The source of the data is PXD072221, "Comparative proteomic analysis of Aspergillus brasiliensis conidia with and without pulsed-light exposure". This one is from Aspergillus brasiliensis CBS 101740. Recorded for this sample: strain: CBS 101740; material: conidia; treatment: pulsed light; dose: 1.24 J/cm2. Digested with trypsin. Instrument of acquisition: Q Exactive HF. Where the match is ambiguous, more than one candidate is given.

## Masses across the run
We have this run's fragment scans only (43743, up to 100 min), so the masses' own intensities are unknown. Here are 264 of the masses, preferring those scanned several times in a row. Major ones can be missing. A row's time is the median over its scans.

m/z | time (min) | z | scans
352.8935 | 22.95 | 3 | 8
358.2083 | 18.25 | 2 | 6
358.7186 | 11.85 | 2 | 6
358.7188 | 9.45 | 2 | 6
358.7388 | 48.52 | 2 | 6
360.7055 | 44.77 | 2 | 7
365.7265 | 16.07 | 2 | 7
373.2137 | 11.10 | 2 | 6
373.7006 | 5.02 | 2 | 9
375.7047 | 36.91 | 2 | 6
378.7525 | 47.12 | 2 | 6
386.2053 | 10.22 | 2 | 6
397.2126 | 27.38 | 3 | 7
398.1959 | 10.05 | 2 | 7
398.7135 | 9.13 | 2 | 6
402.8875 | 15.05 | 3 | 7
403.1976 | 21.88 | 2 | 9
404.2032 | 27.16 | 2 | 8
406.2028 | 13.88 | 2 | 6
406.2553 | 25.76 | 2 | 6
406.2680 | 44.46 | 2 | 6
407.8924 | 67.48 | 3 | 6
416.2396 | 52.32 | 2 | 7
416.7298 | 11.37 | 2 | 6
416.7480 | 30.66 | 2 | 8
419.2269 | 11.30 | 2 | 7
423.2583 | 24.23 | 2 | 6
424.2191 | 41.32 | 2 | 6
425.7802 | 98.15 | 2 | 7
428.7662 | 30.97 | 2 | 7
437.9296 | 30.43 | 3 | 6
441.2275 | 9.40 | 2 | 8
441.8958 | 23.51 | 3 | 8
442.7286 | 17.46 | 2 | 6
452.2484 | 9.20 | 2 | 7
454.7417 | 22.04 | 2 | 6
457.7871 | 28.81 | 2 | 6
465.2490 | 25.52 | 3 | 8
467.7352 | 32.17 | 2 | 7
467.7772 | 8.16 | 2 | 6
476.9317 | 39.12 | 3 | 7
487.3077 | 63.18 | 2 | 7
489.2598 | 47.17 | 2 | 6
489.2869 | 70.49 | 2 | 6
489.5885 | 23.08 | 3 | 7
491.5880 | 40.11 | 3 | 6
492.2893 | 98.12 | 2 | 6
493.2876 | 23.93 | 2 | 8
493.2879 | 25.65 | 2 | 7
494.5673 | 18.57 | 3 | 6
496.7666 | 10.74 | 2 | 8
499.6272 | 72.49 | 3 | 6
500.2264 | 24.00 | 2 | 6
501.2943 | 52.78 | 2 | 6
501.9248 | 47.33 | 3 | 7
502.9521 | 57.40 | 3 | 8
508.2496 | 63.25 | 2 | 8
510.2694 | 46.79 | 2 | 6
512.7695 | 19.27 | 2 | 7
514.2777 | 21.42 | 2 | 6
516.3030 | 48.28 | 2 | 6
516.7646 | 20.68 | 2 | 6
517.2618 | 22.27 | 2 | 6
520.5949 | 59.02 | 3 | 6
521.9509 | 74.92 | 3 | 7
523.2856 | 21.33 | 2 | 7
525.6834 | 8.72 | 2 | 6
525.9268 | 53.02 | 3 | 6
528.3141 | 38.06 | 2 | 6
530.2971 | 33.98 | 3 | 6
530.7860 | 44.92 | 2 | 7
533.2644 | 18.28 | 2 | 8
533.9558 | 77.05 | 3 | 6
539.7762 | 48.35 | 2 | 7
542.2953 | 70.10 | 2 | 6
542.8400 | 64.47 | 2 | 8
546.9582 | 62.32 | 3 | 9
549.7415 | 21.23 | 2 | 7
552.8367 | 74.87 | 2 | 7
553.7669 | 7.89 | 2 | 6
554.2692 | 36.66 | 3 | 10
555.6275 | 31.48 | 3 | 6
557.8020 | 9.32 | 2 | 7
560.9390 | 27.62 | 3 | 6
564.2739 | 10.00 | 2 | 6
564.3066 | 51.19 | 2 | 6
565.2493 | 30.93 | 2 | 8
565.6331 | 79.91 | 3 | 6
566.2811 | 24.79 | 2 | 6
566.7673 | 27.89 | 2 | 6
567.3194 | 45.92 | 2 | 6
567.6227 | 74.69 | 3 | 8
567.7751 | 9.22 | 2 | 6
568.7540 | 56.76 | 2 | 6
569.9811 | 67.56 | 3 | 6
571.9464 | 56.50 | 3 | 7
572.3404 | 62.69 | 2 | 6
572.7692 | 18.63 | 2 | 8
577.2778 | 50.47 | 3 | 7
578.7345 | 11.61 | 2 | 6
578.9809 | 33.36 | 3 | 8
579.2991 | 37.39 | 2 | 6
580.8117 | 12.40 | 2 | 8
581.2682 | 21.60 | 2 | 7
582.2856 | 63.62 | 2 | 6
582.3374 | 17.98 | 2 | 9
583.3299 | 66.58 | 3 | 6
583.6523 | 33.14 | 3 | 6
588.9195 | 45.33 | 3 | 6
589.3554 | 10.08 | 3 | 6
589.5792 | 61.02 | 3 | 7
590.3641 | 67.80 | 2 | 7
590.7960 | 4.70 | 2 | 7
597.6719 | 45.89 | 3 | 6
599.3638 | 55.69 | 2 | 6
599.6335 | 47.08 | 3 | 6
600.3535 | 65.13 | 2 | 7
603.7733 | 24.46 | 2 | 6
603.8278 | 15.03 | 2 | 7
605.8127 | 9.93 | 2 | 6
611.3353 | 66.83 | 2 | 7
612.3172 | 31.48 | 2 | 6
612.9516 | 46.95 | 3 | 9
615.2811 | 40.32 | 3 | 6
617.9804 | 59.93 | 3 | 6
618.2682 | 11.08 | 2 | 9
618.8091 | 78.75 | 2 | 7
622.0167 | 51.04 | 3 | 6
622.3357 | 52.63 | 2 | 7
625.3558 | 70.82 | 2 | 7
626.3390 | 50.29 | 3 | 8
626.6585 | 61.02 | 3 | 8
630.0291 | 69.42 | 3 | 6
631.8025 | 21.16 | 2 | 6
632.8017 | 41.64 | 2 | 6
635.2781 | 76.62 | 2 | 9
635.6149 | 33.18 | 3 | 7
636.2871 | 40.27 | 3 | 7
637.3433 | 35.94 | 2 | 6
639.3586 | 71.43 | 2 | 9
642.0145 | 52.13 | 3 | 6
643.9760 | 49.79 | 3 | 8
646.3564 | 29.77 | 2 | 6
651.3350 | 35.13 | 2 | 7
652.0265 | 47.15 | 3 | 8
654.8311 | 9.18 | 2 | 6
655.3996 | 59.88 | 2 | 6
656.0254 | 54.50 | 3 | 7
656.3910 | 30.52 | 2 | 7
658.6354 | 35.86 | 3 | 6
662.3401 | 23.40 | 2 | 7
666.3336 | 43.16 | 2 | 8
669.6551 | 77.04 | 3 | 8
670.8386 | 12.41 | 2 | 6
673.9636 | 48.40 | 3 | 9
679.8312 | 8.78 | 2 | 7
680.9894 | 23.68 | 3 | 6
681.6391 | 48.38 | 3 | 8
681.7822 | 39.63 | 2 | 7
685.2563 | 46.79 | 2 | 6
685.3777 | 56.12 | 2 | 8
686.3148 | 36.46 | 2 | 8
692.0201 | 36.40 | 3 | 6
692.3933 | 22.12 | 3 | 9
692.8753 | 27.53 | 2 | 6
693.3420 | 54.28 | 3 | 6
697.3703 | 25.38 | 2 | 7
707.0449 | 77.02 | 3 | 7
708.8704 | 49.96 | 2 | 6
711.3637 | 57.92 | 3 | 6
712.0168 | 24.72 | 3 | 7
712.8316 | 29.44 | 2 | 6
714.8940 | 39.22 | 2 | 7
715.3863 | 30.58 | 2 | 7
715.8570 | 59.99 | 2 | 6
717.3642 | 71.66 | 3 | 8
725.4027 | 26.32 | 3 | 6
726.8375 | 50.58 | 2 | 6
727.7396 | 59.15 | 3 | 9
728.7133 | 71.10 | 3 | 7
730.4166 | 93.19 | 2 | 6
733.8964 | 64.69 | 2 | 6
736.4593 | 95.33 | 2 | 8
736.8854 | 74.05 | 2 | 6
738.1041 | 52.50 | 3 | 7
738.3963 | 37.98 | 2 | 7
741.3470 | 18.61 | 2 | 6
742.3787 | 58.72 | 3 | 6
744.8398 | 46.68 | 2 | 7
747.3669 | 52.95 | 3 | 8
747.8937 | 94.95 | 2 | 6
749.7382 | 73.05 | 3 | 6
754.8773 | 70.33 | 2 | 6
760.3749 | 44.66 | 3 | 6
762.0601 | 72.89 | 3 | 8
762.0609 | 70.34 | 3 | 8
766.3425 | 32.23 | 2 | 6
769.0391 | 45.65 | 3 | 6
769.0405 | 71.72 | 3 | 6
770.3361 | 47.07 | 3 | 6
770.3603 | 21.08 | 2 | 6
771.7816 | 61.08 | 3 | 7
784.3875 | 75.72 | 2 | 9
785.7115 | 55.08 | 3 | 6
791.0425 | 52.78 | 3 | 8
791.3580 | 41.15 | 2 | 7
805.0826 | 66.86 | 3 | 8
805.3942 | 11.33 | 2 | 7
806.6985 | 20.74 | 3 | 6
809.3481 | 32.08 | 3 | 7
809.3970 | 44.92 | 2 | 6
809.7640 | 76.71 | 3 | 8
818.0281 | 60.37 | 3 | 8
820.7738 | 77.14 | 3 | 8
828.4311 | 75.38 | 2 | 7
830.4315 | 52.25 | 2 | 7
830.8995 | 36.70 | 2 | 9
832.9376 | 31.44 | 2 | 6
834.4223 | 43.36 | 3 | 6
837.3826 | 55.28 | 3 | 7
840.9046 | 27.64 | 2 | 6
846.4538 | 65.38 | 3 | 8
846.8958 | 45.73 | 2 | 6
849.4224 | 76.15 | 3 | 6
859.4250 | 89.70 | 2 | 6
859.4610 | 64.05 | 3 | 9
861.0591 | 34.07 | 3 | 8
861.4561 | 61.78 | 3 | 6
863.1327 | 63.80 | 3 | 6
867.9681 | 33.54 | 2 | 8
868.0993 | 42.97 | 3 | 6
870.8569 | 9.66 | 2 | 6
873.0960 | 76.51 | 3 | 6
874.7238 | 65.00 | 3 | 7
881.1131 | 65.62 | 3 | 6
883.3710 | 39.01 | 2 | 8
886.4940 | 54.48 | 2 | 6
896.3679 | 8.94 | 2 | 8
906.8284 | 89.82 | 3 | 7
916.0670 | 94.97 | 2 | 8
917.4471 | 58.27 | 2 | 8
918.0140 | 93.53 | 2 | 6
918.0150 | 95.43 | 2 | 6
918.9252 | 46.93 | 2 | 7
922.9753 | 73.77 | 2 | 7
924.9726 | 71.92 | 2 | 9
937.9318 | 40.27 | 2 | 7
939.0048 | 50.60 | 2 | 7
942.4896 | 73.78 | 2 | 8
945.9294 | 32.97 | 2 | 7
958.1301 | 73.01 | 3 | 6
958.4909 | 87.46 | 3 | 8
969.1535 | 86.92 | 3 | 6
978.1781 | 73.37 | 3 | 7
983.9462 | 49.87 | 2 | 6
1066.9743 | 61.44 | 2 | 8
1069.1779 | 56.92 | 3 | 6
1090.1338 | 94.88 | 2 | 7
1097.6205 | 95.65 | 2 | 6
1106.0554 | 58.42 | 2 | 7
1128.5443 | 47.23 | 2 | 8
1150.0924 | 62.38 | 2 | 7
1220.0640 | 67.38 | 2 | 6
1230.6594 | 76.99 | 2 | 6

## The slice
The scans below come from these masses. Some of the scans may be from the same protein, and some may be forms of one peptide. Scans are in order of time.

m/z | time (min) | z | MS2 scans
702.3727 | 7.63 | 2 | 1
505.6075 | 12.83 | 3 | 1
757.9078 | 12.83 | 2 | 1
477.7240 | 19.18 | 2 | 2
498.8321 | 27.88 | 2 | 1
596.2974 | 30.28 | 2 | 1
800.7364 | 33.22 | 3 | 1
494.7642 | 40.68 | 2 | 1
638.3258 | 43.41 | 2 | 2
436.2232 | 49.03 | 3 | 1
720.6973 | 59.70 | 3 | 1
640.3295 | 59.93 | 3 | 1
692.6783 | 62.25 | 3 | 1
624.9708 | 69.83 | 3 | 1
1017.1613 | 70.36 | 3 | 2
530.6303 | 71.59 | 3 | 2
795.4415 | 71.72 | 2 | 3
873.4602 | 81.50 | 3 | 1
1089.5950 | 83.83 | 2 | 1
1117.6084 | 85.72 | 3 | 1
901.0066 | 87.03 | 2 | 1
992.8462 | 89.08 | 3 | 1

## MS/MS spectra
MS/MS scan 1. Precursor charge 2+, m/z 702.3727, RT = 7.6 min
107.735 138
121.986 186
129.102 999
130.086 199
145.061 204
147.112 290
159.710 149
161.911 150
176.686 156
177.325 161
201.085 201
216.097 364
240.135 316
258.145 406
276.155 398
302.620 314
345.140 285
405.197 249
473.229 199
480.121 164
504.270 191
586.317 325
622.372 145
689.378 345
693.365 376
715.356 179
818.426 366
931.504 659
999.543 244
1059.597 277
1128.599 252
Assigned peaks: [(147.11, "y1"), (276.16, "y2"), (405.20, "y3"), (504.27, "y4"), (689.38, "y6"), (818.43, "y7"), (931.50, "y8"), (1059.60, "y9"), (145.06, "b2"), (216.10, "b3"), (345.14, "b4"), (473.23, "b5"), (586.32, "b6"), (715.36, "b7"), (999.54, "b10"), (1128.60, "b11"), (129.10, "y1-H2O"), (130.09, "y1-NH3"), (258.15, "y2-H2O"), (693.37, "parent-H2O^2"), (201.09, "int(AE)")]
Call: SGAEKLEGKVEEK [0.99]

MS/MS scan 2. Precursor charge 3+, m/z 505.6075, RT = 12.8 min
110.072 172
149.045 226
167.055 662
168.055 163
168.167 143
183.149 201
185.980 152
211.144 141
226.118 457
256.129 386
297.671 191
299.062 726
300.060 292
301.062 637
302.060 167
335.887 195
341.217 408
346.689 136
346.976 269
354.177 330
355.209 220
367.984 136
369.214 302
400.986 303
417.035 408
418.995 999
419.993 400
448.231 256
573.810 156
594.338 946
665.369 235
Assigned peaks: [(355.21, "y3"), (594.34, "y6"), (297.67, "y6^2"), (665.37, "y7"), (573.81, "y11^2"), (256.13, "b3"), (369.21, "b4"), (341.22, "a4"), (354.18, "int(PQQ)"), (448.23, "int(PAAHA)"), (110.07, "immonium H")]
Call: TGPLPQQQAPAAHAK [0.90]

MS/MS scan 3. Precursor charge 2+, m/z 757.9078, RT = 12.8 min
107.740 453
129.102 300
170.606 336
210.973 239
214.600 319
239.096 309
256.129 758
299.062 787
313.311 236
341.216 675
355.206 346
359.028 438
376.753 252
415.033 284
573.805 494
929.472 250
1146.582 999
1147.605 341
Same neutral mass as scan 2, at another charge and at about the same time. Shared peaks include that scan's b3, y3 and y11^2.
Assigned peaks: [(355.21, "y3"), (1146.58, "y11"), (573.81, "y11^2"), (256.13, "b3"), (129.10, "y1-H2O")]
Call: TGPLPQQQAPAAHAK [0.60]

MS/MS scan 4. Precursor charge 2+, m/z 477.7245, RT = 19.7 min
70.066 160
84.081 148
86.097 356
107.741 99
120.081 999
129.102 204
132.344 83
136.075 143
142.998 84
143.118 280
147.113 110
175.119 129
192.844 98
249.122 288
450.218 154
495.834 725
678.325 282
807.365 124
Assigned peaks: [(147.11, "y1"), (450.22, "y4"), (678.33, "y6"), (807.37, "y7"), (129.10, "y1-H2O"), (249.12, "a2"), (84.08, "immonium K-NH3"), (86.10, "immonium L/I"), (120.08, "immonium F")]
Call: FEDLSSEK [0.98]

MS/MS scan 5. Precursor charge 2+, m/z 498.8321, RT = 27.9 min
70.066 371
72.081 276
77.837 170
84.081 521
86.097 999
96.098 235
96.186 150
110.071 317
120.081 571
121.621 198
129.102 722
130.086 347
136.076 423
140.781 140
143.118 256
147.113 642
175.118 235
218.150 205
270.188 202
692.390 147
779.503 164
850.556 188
Assigned peaks: [(147.11, "y1"), (218.15, "y2"), (270.19, "b2"), (779.50, "b7"), (850.56, "b8"), (129.10, "y1-H2O"), (130.09, "y1-NH3"), (70.07, "immonium P"), (72.08, "immonium V"), (84.08, "immonium K-NH3"), (86.10, "immonium L/I")]
Call: IRPIVSLAK [0.65]

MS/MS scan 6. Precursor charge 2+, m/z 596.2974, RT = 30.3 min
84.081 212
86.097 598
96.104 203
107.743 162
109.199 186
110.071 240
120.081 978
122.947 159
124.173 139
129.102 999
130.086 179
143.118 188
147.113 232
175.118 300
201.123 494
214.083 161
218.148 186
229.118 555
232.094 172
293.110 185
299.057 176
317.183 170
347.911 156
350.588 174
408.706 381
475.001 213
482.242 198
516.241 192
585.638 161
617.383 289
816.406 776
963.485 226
Assigned peaks: [(147.11, "y1"), (218.15, "y2"), (816.41, "y7"), (408.71, "y7^2"), (963.49, "y8"), (482.24, "y8^2"), (229.12, "b2"), (129.10, "y1-H2O"), (130.09, "y1-NH3"), (201.12, "a2"), (84.08, "immonium K-NH3"), (86.10, "immonium L/I"), (120.08, "immonium F")]
Call: DLFPEEDKAK [0.75]

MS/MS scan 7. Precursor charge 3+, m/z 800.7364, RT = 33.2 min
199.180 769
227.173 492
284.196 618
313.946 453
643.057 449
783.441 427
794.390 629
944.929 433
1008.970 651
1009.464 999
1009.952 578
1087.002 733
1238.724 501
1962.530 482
Assigned peaks: [(794.39, "y16^2"), (1008.97, "y21^2"), (1087.00, "y23^2"), (227.17, "b2"), (284.20, "b3"), (199.18, "a2"), (1009.46, "y21^2+i")]
Call: LLGVEAGGDGVDTDRHSATLSGGSK via the M+1 peak [0.60]

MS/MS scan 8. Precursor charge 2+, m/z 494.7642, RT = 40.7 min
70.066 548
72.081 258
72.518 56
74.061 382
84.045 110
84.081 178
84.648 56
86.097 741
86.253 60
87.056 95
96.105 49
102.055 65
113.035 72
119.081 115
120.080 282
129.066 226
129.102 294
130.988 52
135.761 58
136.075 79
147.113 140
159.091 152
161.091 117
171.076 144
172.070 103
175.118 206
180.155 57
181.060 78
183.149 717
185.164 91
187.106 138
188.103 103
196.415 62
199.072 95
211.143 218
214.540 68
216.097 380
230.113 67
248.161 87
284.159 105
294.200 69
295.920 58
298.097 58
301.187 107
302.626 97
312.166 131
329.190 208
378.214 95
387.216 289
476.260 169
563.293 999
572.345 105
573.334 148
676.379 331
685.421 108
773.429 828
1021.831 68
Assigned peaks: [(175.12, "y1"), (329.19, "y3"), (476.26, "y4"), (563.29, "y5"), (676.38, "y6"), (773.43, "y7"), (387.22, "y7^2"), (216.10, "b2"), (312.17, "y3-NH3"), (378.21, "y7-H2O^2"), (199.07, "b2-NH3"), (74.06, "a1"), (188.10, "a2"), (183.15, "int(PL-CO)"), (211.14, "int(PL)"), (70.07, "immonium P"), (86.10, "immonium L/I"), (87.06, "immonium N"), (120.08, "immonium F")]
Call: TNPLSFPGR [0.99]

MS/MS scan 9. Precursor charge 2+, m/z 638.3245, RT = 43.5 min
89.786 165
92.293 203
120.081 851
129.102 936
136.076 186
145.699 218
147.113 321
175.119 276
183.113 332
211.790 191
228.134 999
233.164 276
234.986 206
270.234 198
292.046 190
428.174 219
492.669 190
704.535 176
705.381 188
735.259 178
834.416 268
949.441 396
Assigned peaks: [(147.11, "y1"), (705.38, "y7"), (834.42, "y8"), (949.44, "y9"), (228.13, "b2"), (129.10, "y1-H2O")]
Call: LNVDEAIDTASK [0.90]

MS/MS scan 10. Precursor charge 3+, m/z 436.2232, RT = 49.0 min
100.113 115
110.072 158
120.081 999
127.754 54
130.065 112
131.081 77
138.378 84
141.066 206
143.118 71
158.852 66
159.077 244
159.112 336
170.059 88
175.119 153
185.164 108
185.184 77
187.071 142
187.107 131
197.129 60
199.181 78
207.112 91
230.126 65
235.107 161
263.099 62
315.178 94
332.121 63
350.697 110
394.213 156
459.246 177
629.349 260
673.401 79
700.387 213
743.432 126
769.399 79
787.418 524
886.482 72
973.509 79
Assigned peaks: [(175.12, "y1"), (459.25, "y3"), (230.13, "y3^2"), (629.35, "y5"), (315.18, "y5^2"), (700.39, "y6"), (350.70, "y6^2"), (787.42, "y7"), (394.21, "y7^2"), (886.48, "y8"), (973.51, "y9"), (187.07, "b2"), (159.08, "a2"), (159.11, "int(SV-CO)"), (187.11, "int(SV)"), (207.11, "int(FS-CO)"), (235.11, "int(FS)"), (263.10, "int(DF)"), (110.07, "immonium H"), (120.08, "immonium F")]
Call: ADFSVSAGLHFR [0.99]

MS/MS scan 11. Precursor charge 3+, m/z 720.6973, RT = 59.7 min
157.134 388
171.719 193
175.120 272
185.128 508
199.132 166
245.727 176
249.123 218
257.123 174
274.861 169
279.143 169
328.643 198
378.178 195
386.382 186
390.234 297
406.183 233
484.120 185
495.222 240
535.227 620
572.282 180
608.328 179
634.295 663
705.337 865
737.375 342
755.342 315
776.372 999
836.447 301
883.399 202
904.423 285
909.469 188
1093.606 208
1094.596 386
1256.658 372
Assigned peaks: [(175.12, "y1"), (406.18, "y3"), (535.23, "y4"), (634.30, "y5"), (705.34, "y6"), (776.37, "y7"), (904.42, "y8"), (185.13, "b2"), (1093.61, "b10"), (1256.66, "b11"), (157.13, "a2"), (495.22, "int(HLED)")]
Call: LATTLVHLEDYQAAVEC[Carbamidomethyl]AR [0.99]

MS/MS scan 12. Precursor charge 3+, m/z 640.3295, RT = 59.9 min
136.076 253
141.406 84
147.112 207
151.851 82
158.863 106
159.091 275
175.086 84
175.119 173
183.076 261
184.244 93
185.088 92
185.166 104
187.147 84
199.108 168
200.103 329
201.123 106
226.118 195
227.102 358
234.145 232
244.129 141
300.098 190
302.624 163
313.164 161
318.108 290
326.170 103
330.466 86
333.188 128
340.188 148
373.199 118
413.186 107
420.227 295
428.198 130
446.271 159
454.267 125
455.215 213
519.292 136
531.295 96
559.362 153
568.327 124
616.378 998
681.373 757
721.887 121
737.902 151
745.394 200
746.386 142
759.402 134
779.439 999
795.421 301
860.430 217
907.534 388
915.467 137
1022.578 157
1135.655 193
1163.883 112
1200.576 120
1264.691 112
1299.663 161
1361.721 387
Assigned peaks: [(147.11, "y1"), (234.15, "y2"), (420.23, "y3"), (519.29, "y4"), (745.39, "y6"), (373.20, "y6^2"), (721.89, "y12^2"), (795.42, "y13^2"), (200.10, "b2"), (915.47, "y15-NH3^2"), (183.08, "b2-NH3"), (326.17, "int(PEV)"), (340.19, "int(ELP)"), (159.09, "immonium W")]
Call: AQEFAERVELPEVWSK via the M+1 peak [0.99]

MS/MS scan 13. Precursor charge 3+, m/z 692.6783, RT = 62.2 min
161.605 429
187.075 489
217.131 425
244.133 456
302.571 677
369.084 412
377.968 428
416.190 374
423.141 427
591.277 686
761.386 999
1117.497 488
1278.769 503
Assigned peaks: [(591.28, "y6"), (761.39, "y8"), (1117.50, "b9")]
Call: VNDDEKWMVVVGISSQGGR [0.60]

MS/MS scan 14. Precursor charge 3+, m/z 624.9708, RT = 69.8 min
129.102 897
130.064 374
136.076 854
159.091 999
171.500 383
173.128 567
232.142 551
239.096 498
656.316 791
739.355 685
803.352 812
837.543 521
Assigned peaks: [(232.14, "y2"), (656.32, "y5"), (803.35, "y6"), (739.36, "y6-CH4SO"), (136.08, "immonium Y"), (159.09, "immonium W")]
Call: TDKLSPEWLM[Oxidation]NYFGR [0.60]

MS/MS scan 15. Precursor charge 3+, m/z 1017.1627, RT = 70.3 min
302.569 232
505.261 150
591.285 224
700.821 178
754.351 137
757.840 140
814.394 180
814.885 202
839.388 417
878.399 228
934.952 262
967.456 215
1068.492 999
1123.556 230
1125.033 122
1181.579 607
Assigned peaks: [(505.26, "y5"), (839.39, "y8"), (967.46, "y9"), (1068.49, "y10"), (1181.58, "y11"), (591.29, "y11^2"), (1123.56, "b11"), (878.40, "b16^2"), (934.95, "b17^2")]
Call: AGLPGADHLYQQQFDNLITQGNYSEAAK [0.90]

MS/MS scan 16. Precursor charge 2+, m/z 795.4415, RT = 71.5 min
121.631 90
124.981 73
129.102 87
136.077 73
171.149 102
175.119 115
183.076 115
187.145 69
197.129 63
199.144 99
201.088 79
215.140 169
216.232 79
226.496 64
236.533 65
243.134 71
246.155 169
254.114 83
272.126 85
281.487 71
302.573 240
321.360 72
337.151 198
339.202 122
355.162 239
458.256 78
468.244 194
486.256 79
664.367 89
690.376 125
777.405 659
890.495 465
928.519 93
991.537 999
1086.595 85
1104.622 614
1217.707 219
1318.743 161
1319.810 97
Assigned peaks: [(175.12, "y1"), (246.16, "y2"), (690.38, "y6"), (777.41, "y7"), (890.50, "y8"), (991.54, "y9"), (1104.62, "y10"), (1217.71, "y11"), (1318.74, "y12"), (201.09, "b2"), (272.13, "b3"), (486.26, "b5"), (1086.60, "y10-H2O"), (183.08, "b2-H2O"), (254.11, "b3-H2O"), (355.16, "b4-H2O"), (468.24, "b5-H2O"), (187.15, "int(TL-CO)"), (197.13, "int(TL-H2O)"), (215.14, "int(TL)")]
Call: EAATLLTLSITTEAR [0.99]

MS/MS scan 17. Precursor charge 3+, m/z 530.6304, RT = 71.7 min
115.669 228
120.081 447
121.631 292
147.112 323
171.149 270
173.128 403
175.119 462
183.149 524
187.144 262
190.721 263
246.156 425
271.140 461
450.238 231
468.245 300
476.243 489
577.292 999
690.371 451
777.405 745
Same neutral mass as scan 16, at another charge and at about the same time. Recurring here: that scan's y1, y2, y6 and y7.
Assigned peaks: [(175.12, "y1"), (246.16, "y2"), (476.24, "y4"), (577.29, "y5"), (690.37, "y6"), (777.41, "y7"), (468.25, "b5-H2O")]
Call: EAATLLTLSITTEAR [0.90]

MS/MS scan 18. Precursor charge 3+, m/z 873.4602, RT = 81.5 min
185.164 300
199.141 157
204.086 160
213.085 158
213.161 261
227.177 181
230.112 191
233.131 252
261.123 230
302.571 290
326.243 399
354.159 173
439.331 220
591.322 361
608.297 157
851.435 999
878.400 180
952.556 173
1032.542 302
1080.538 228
Assigned peaks: nothing assigned
Call: no peptide assigned

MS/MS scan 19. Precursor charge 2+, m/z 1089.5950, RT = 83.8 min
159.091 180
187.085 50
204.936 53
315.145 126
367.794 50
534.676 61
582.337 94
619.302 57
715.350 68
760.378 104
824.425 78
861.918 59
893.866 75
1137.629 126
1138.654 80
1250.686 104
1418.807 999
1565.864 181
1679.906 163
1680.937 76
Assigned peaks: [(582.34, "y5"), (824.43, "y7"), (1137.63, "y10"), (1418.81, "y13"), (1565.86, "y14"), (1679.91, "y15"), (760.38, "b6"), (315.15, "int(WQ)"), (159.09, "immonium W")]
Call: LAWQNFPALSILNQPNPVR [0.90]

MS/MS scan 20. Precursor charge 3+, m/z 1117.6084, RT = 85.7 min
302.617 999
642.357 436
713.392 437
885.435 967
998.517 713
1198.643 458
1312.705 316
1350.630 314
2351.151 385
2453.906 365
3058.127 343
Assigned peaks: [(642.36, "y7"), (713.39, "y8"), (885.44, "y10"), (998.52, "y11"), (1198.64, "y13")]
Call: EHFLSVQNISEGVVIGSQIITVLGDAPAGQAAK via the M+2 peak [0.55]

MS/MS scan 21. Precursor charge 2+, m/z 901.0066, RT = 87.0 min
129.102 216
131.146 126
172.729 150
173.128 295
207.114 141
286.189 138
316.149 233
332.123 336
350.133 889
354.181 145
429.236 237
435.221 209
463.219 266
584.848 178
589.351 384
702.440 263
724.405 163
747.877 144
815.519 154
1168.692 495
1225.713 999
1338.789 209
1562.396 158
Assigned peaks: [(589.35, "y5"), (702.44, "y6"), (815.52, "y7"), (1168.69, "y10"), (584.85, "y10^2"), (1225.71, "y11"), (1338.79, "y12"), (350.13, "b3"), (463.22, "b4"), (129.10, "y1-H2O"), (332.12, "b3-H2O"), (207.11, "a2"), (435.22, "a4"), (316.15, "int(SDL)"), (429.24, "int(SDLL)")]
Call: FSDLLGPQQLISLLEK [0.90]

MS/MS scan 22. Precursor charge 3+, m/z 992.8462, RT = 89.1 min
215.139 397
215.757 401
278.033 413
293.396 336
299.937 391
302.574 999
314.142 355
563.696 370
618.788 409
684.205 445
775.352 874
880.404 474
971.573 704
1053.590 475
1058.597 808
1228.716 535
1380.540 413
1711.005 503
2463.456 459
Assigned peaks: [(971.57, "y9"), (1058.60, "y10"), (1228.72, "y12"), (775.35, "b8")]
Call: AFADALDAIPM[Oxidation]TLAENSGLSPIETLASIK via the M+1 peak [0.50] / AFADALDAIPM[Oxidation]TLAEN[Deamidated]SGLSPIETLASIK [0.05]

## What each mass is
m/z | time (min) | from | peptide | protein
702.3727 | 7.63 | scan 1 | SGAEKLEGKVEEK | Calcofluor white hypersensitive protein (A0A1L9UJY3)
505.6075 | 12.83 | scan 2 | TGPLPQQQAPAAHAK | Uncharacterized protein (A0A1L9V2R8)
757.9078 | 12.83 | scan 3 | TGPLPQQQAPAAHAK (uncertain) | Uncharacterized protein (A0A1L9V2R8), if the peptide is right
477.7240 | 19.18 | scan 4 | FEDLSSEK | T-complex protein 1 subunit epsilon (A0A1L9V1G1)
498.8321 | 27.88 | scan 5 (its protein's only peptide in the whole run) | IRPIVSLAK (uncertain) | Pyruvate carboxyltransferase domain-containing protein (A0A1L9UXB1), if the peptide is right (rests on one peptide)
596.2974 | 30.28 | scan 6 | DLFPEEDKAK (uncertain) | Uncharacterized protein (A0A1L9V2R8), if the peptide is right
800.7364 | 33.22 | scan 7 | LLGVEAGGDGVDTDRHSATLSGGSK via the M+1 peak (uncertain) | Tryptophan synthase (A0A1L9UXV4), if the peptide is right
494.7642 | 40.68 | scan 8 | TNPLSFPGR | Stress response protein Rds1 (A0A1L9V084)
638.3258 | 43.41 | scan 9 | LNVDEAIDTASK | Calcofluor white hypersensitive protein (A0A1L9UJY3)
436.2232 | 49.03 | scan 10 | ADFSVSAGLHFR | Uncharacterized protein (A0A1L9V2R8)
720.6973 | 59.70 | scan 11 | LATTLVHLEDYQAAVEC[Carbamidomethyl]AR | Clathrin heavy chain (A0A1L9UI58)
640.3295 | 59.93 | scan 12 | AQEFAERVELPEVWSK via the M+1 peak | Clathrin heavy chain (A0A1L9UI58)
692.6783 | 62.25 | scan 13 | VNDDEKWMVVVGISSQGGR (uncertain) | Clathrin heavy chain (A0A1L9UI58), if the peptide is right
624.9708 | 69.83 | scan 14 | TDKLSPEWLM[Oxidation]NYFGR (uncertain) | Clathrin heavy chain (A0A1L9UI58), if the peptide is right
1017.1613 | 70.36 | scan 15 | AGLPGADHLYQQQFDNLITQGNYSEAAK | Clathrin heavy chain (A0A1L9UI58)
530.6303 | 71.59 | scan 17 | EAATLLTLSITTEAR | Stress response protein Rds1 (A0A1L9V084)
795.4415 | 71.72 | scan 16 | EAATLLTLSITTEAR | Stress response protein Rds1 (A0A1L9V084)
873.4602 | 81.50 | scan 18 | unlabelled | -
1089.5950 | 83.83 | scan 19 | LAWQNFPALSILNQPNPVR | Stress response protein Rds1 (A0A1L9V084)
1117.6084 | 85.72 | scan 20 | EHFLSVQNISEGVVIGSQIITVLGDAPAGQAAK via the M+2 peak (uncertain) | Tryptophan synthase (A0A1L9UXV4), if the peptide is right
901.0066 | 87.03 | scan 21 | FSDLLGPQQLISLLEK | Clathrin heavy chain (A0A1L9UI58)
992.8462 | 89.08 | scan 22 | AFADALDAIPM[Oxidation]TLAENSGLSPIETLASIK via the M+1 peak (uncertain) | T-complex protein 1 subunit epsilon (A0A1L9V1G1), if the peptide is right

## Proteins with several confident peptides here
- Scans 1 and 9: 2 peptides of Calcofluor white hypersensitive protein (ASPBRDRAFT_43371, A0A1L9UJY3). These scans cover residues 66-77 and 99-111 of its 127 residues.
- Scans 2 and 10: 2 peptides of Uncharacterized protein (ASPBRDRAFT_256920, A0A1L9V2R8). These scans cover residues 272-283 and 458-472 of its 703 residues. Scans 3 and 6 may belong here too.
- Scans 8, 16, 17 and 19: 3 peptides of Stress response protein Rds1 (ASPBRDRAFT_237071, A0A1L9V084). These scans cover residues 262-276, 321-339 and 387-395 of its 500 residues.
- Scans 11, 12, 15 and 21: 4 peptides of Clathrin heavy chain (ASPBRDRAFT_75887, A0A1L9UI58). These scans cover residues 358-385, 693-708, 1100-1115 and 1232-1250 of its 1679 residues. Scans 13 and 14 may belong here too.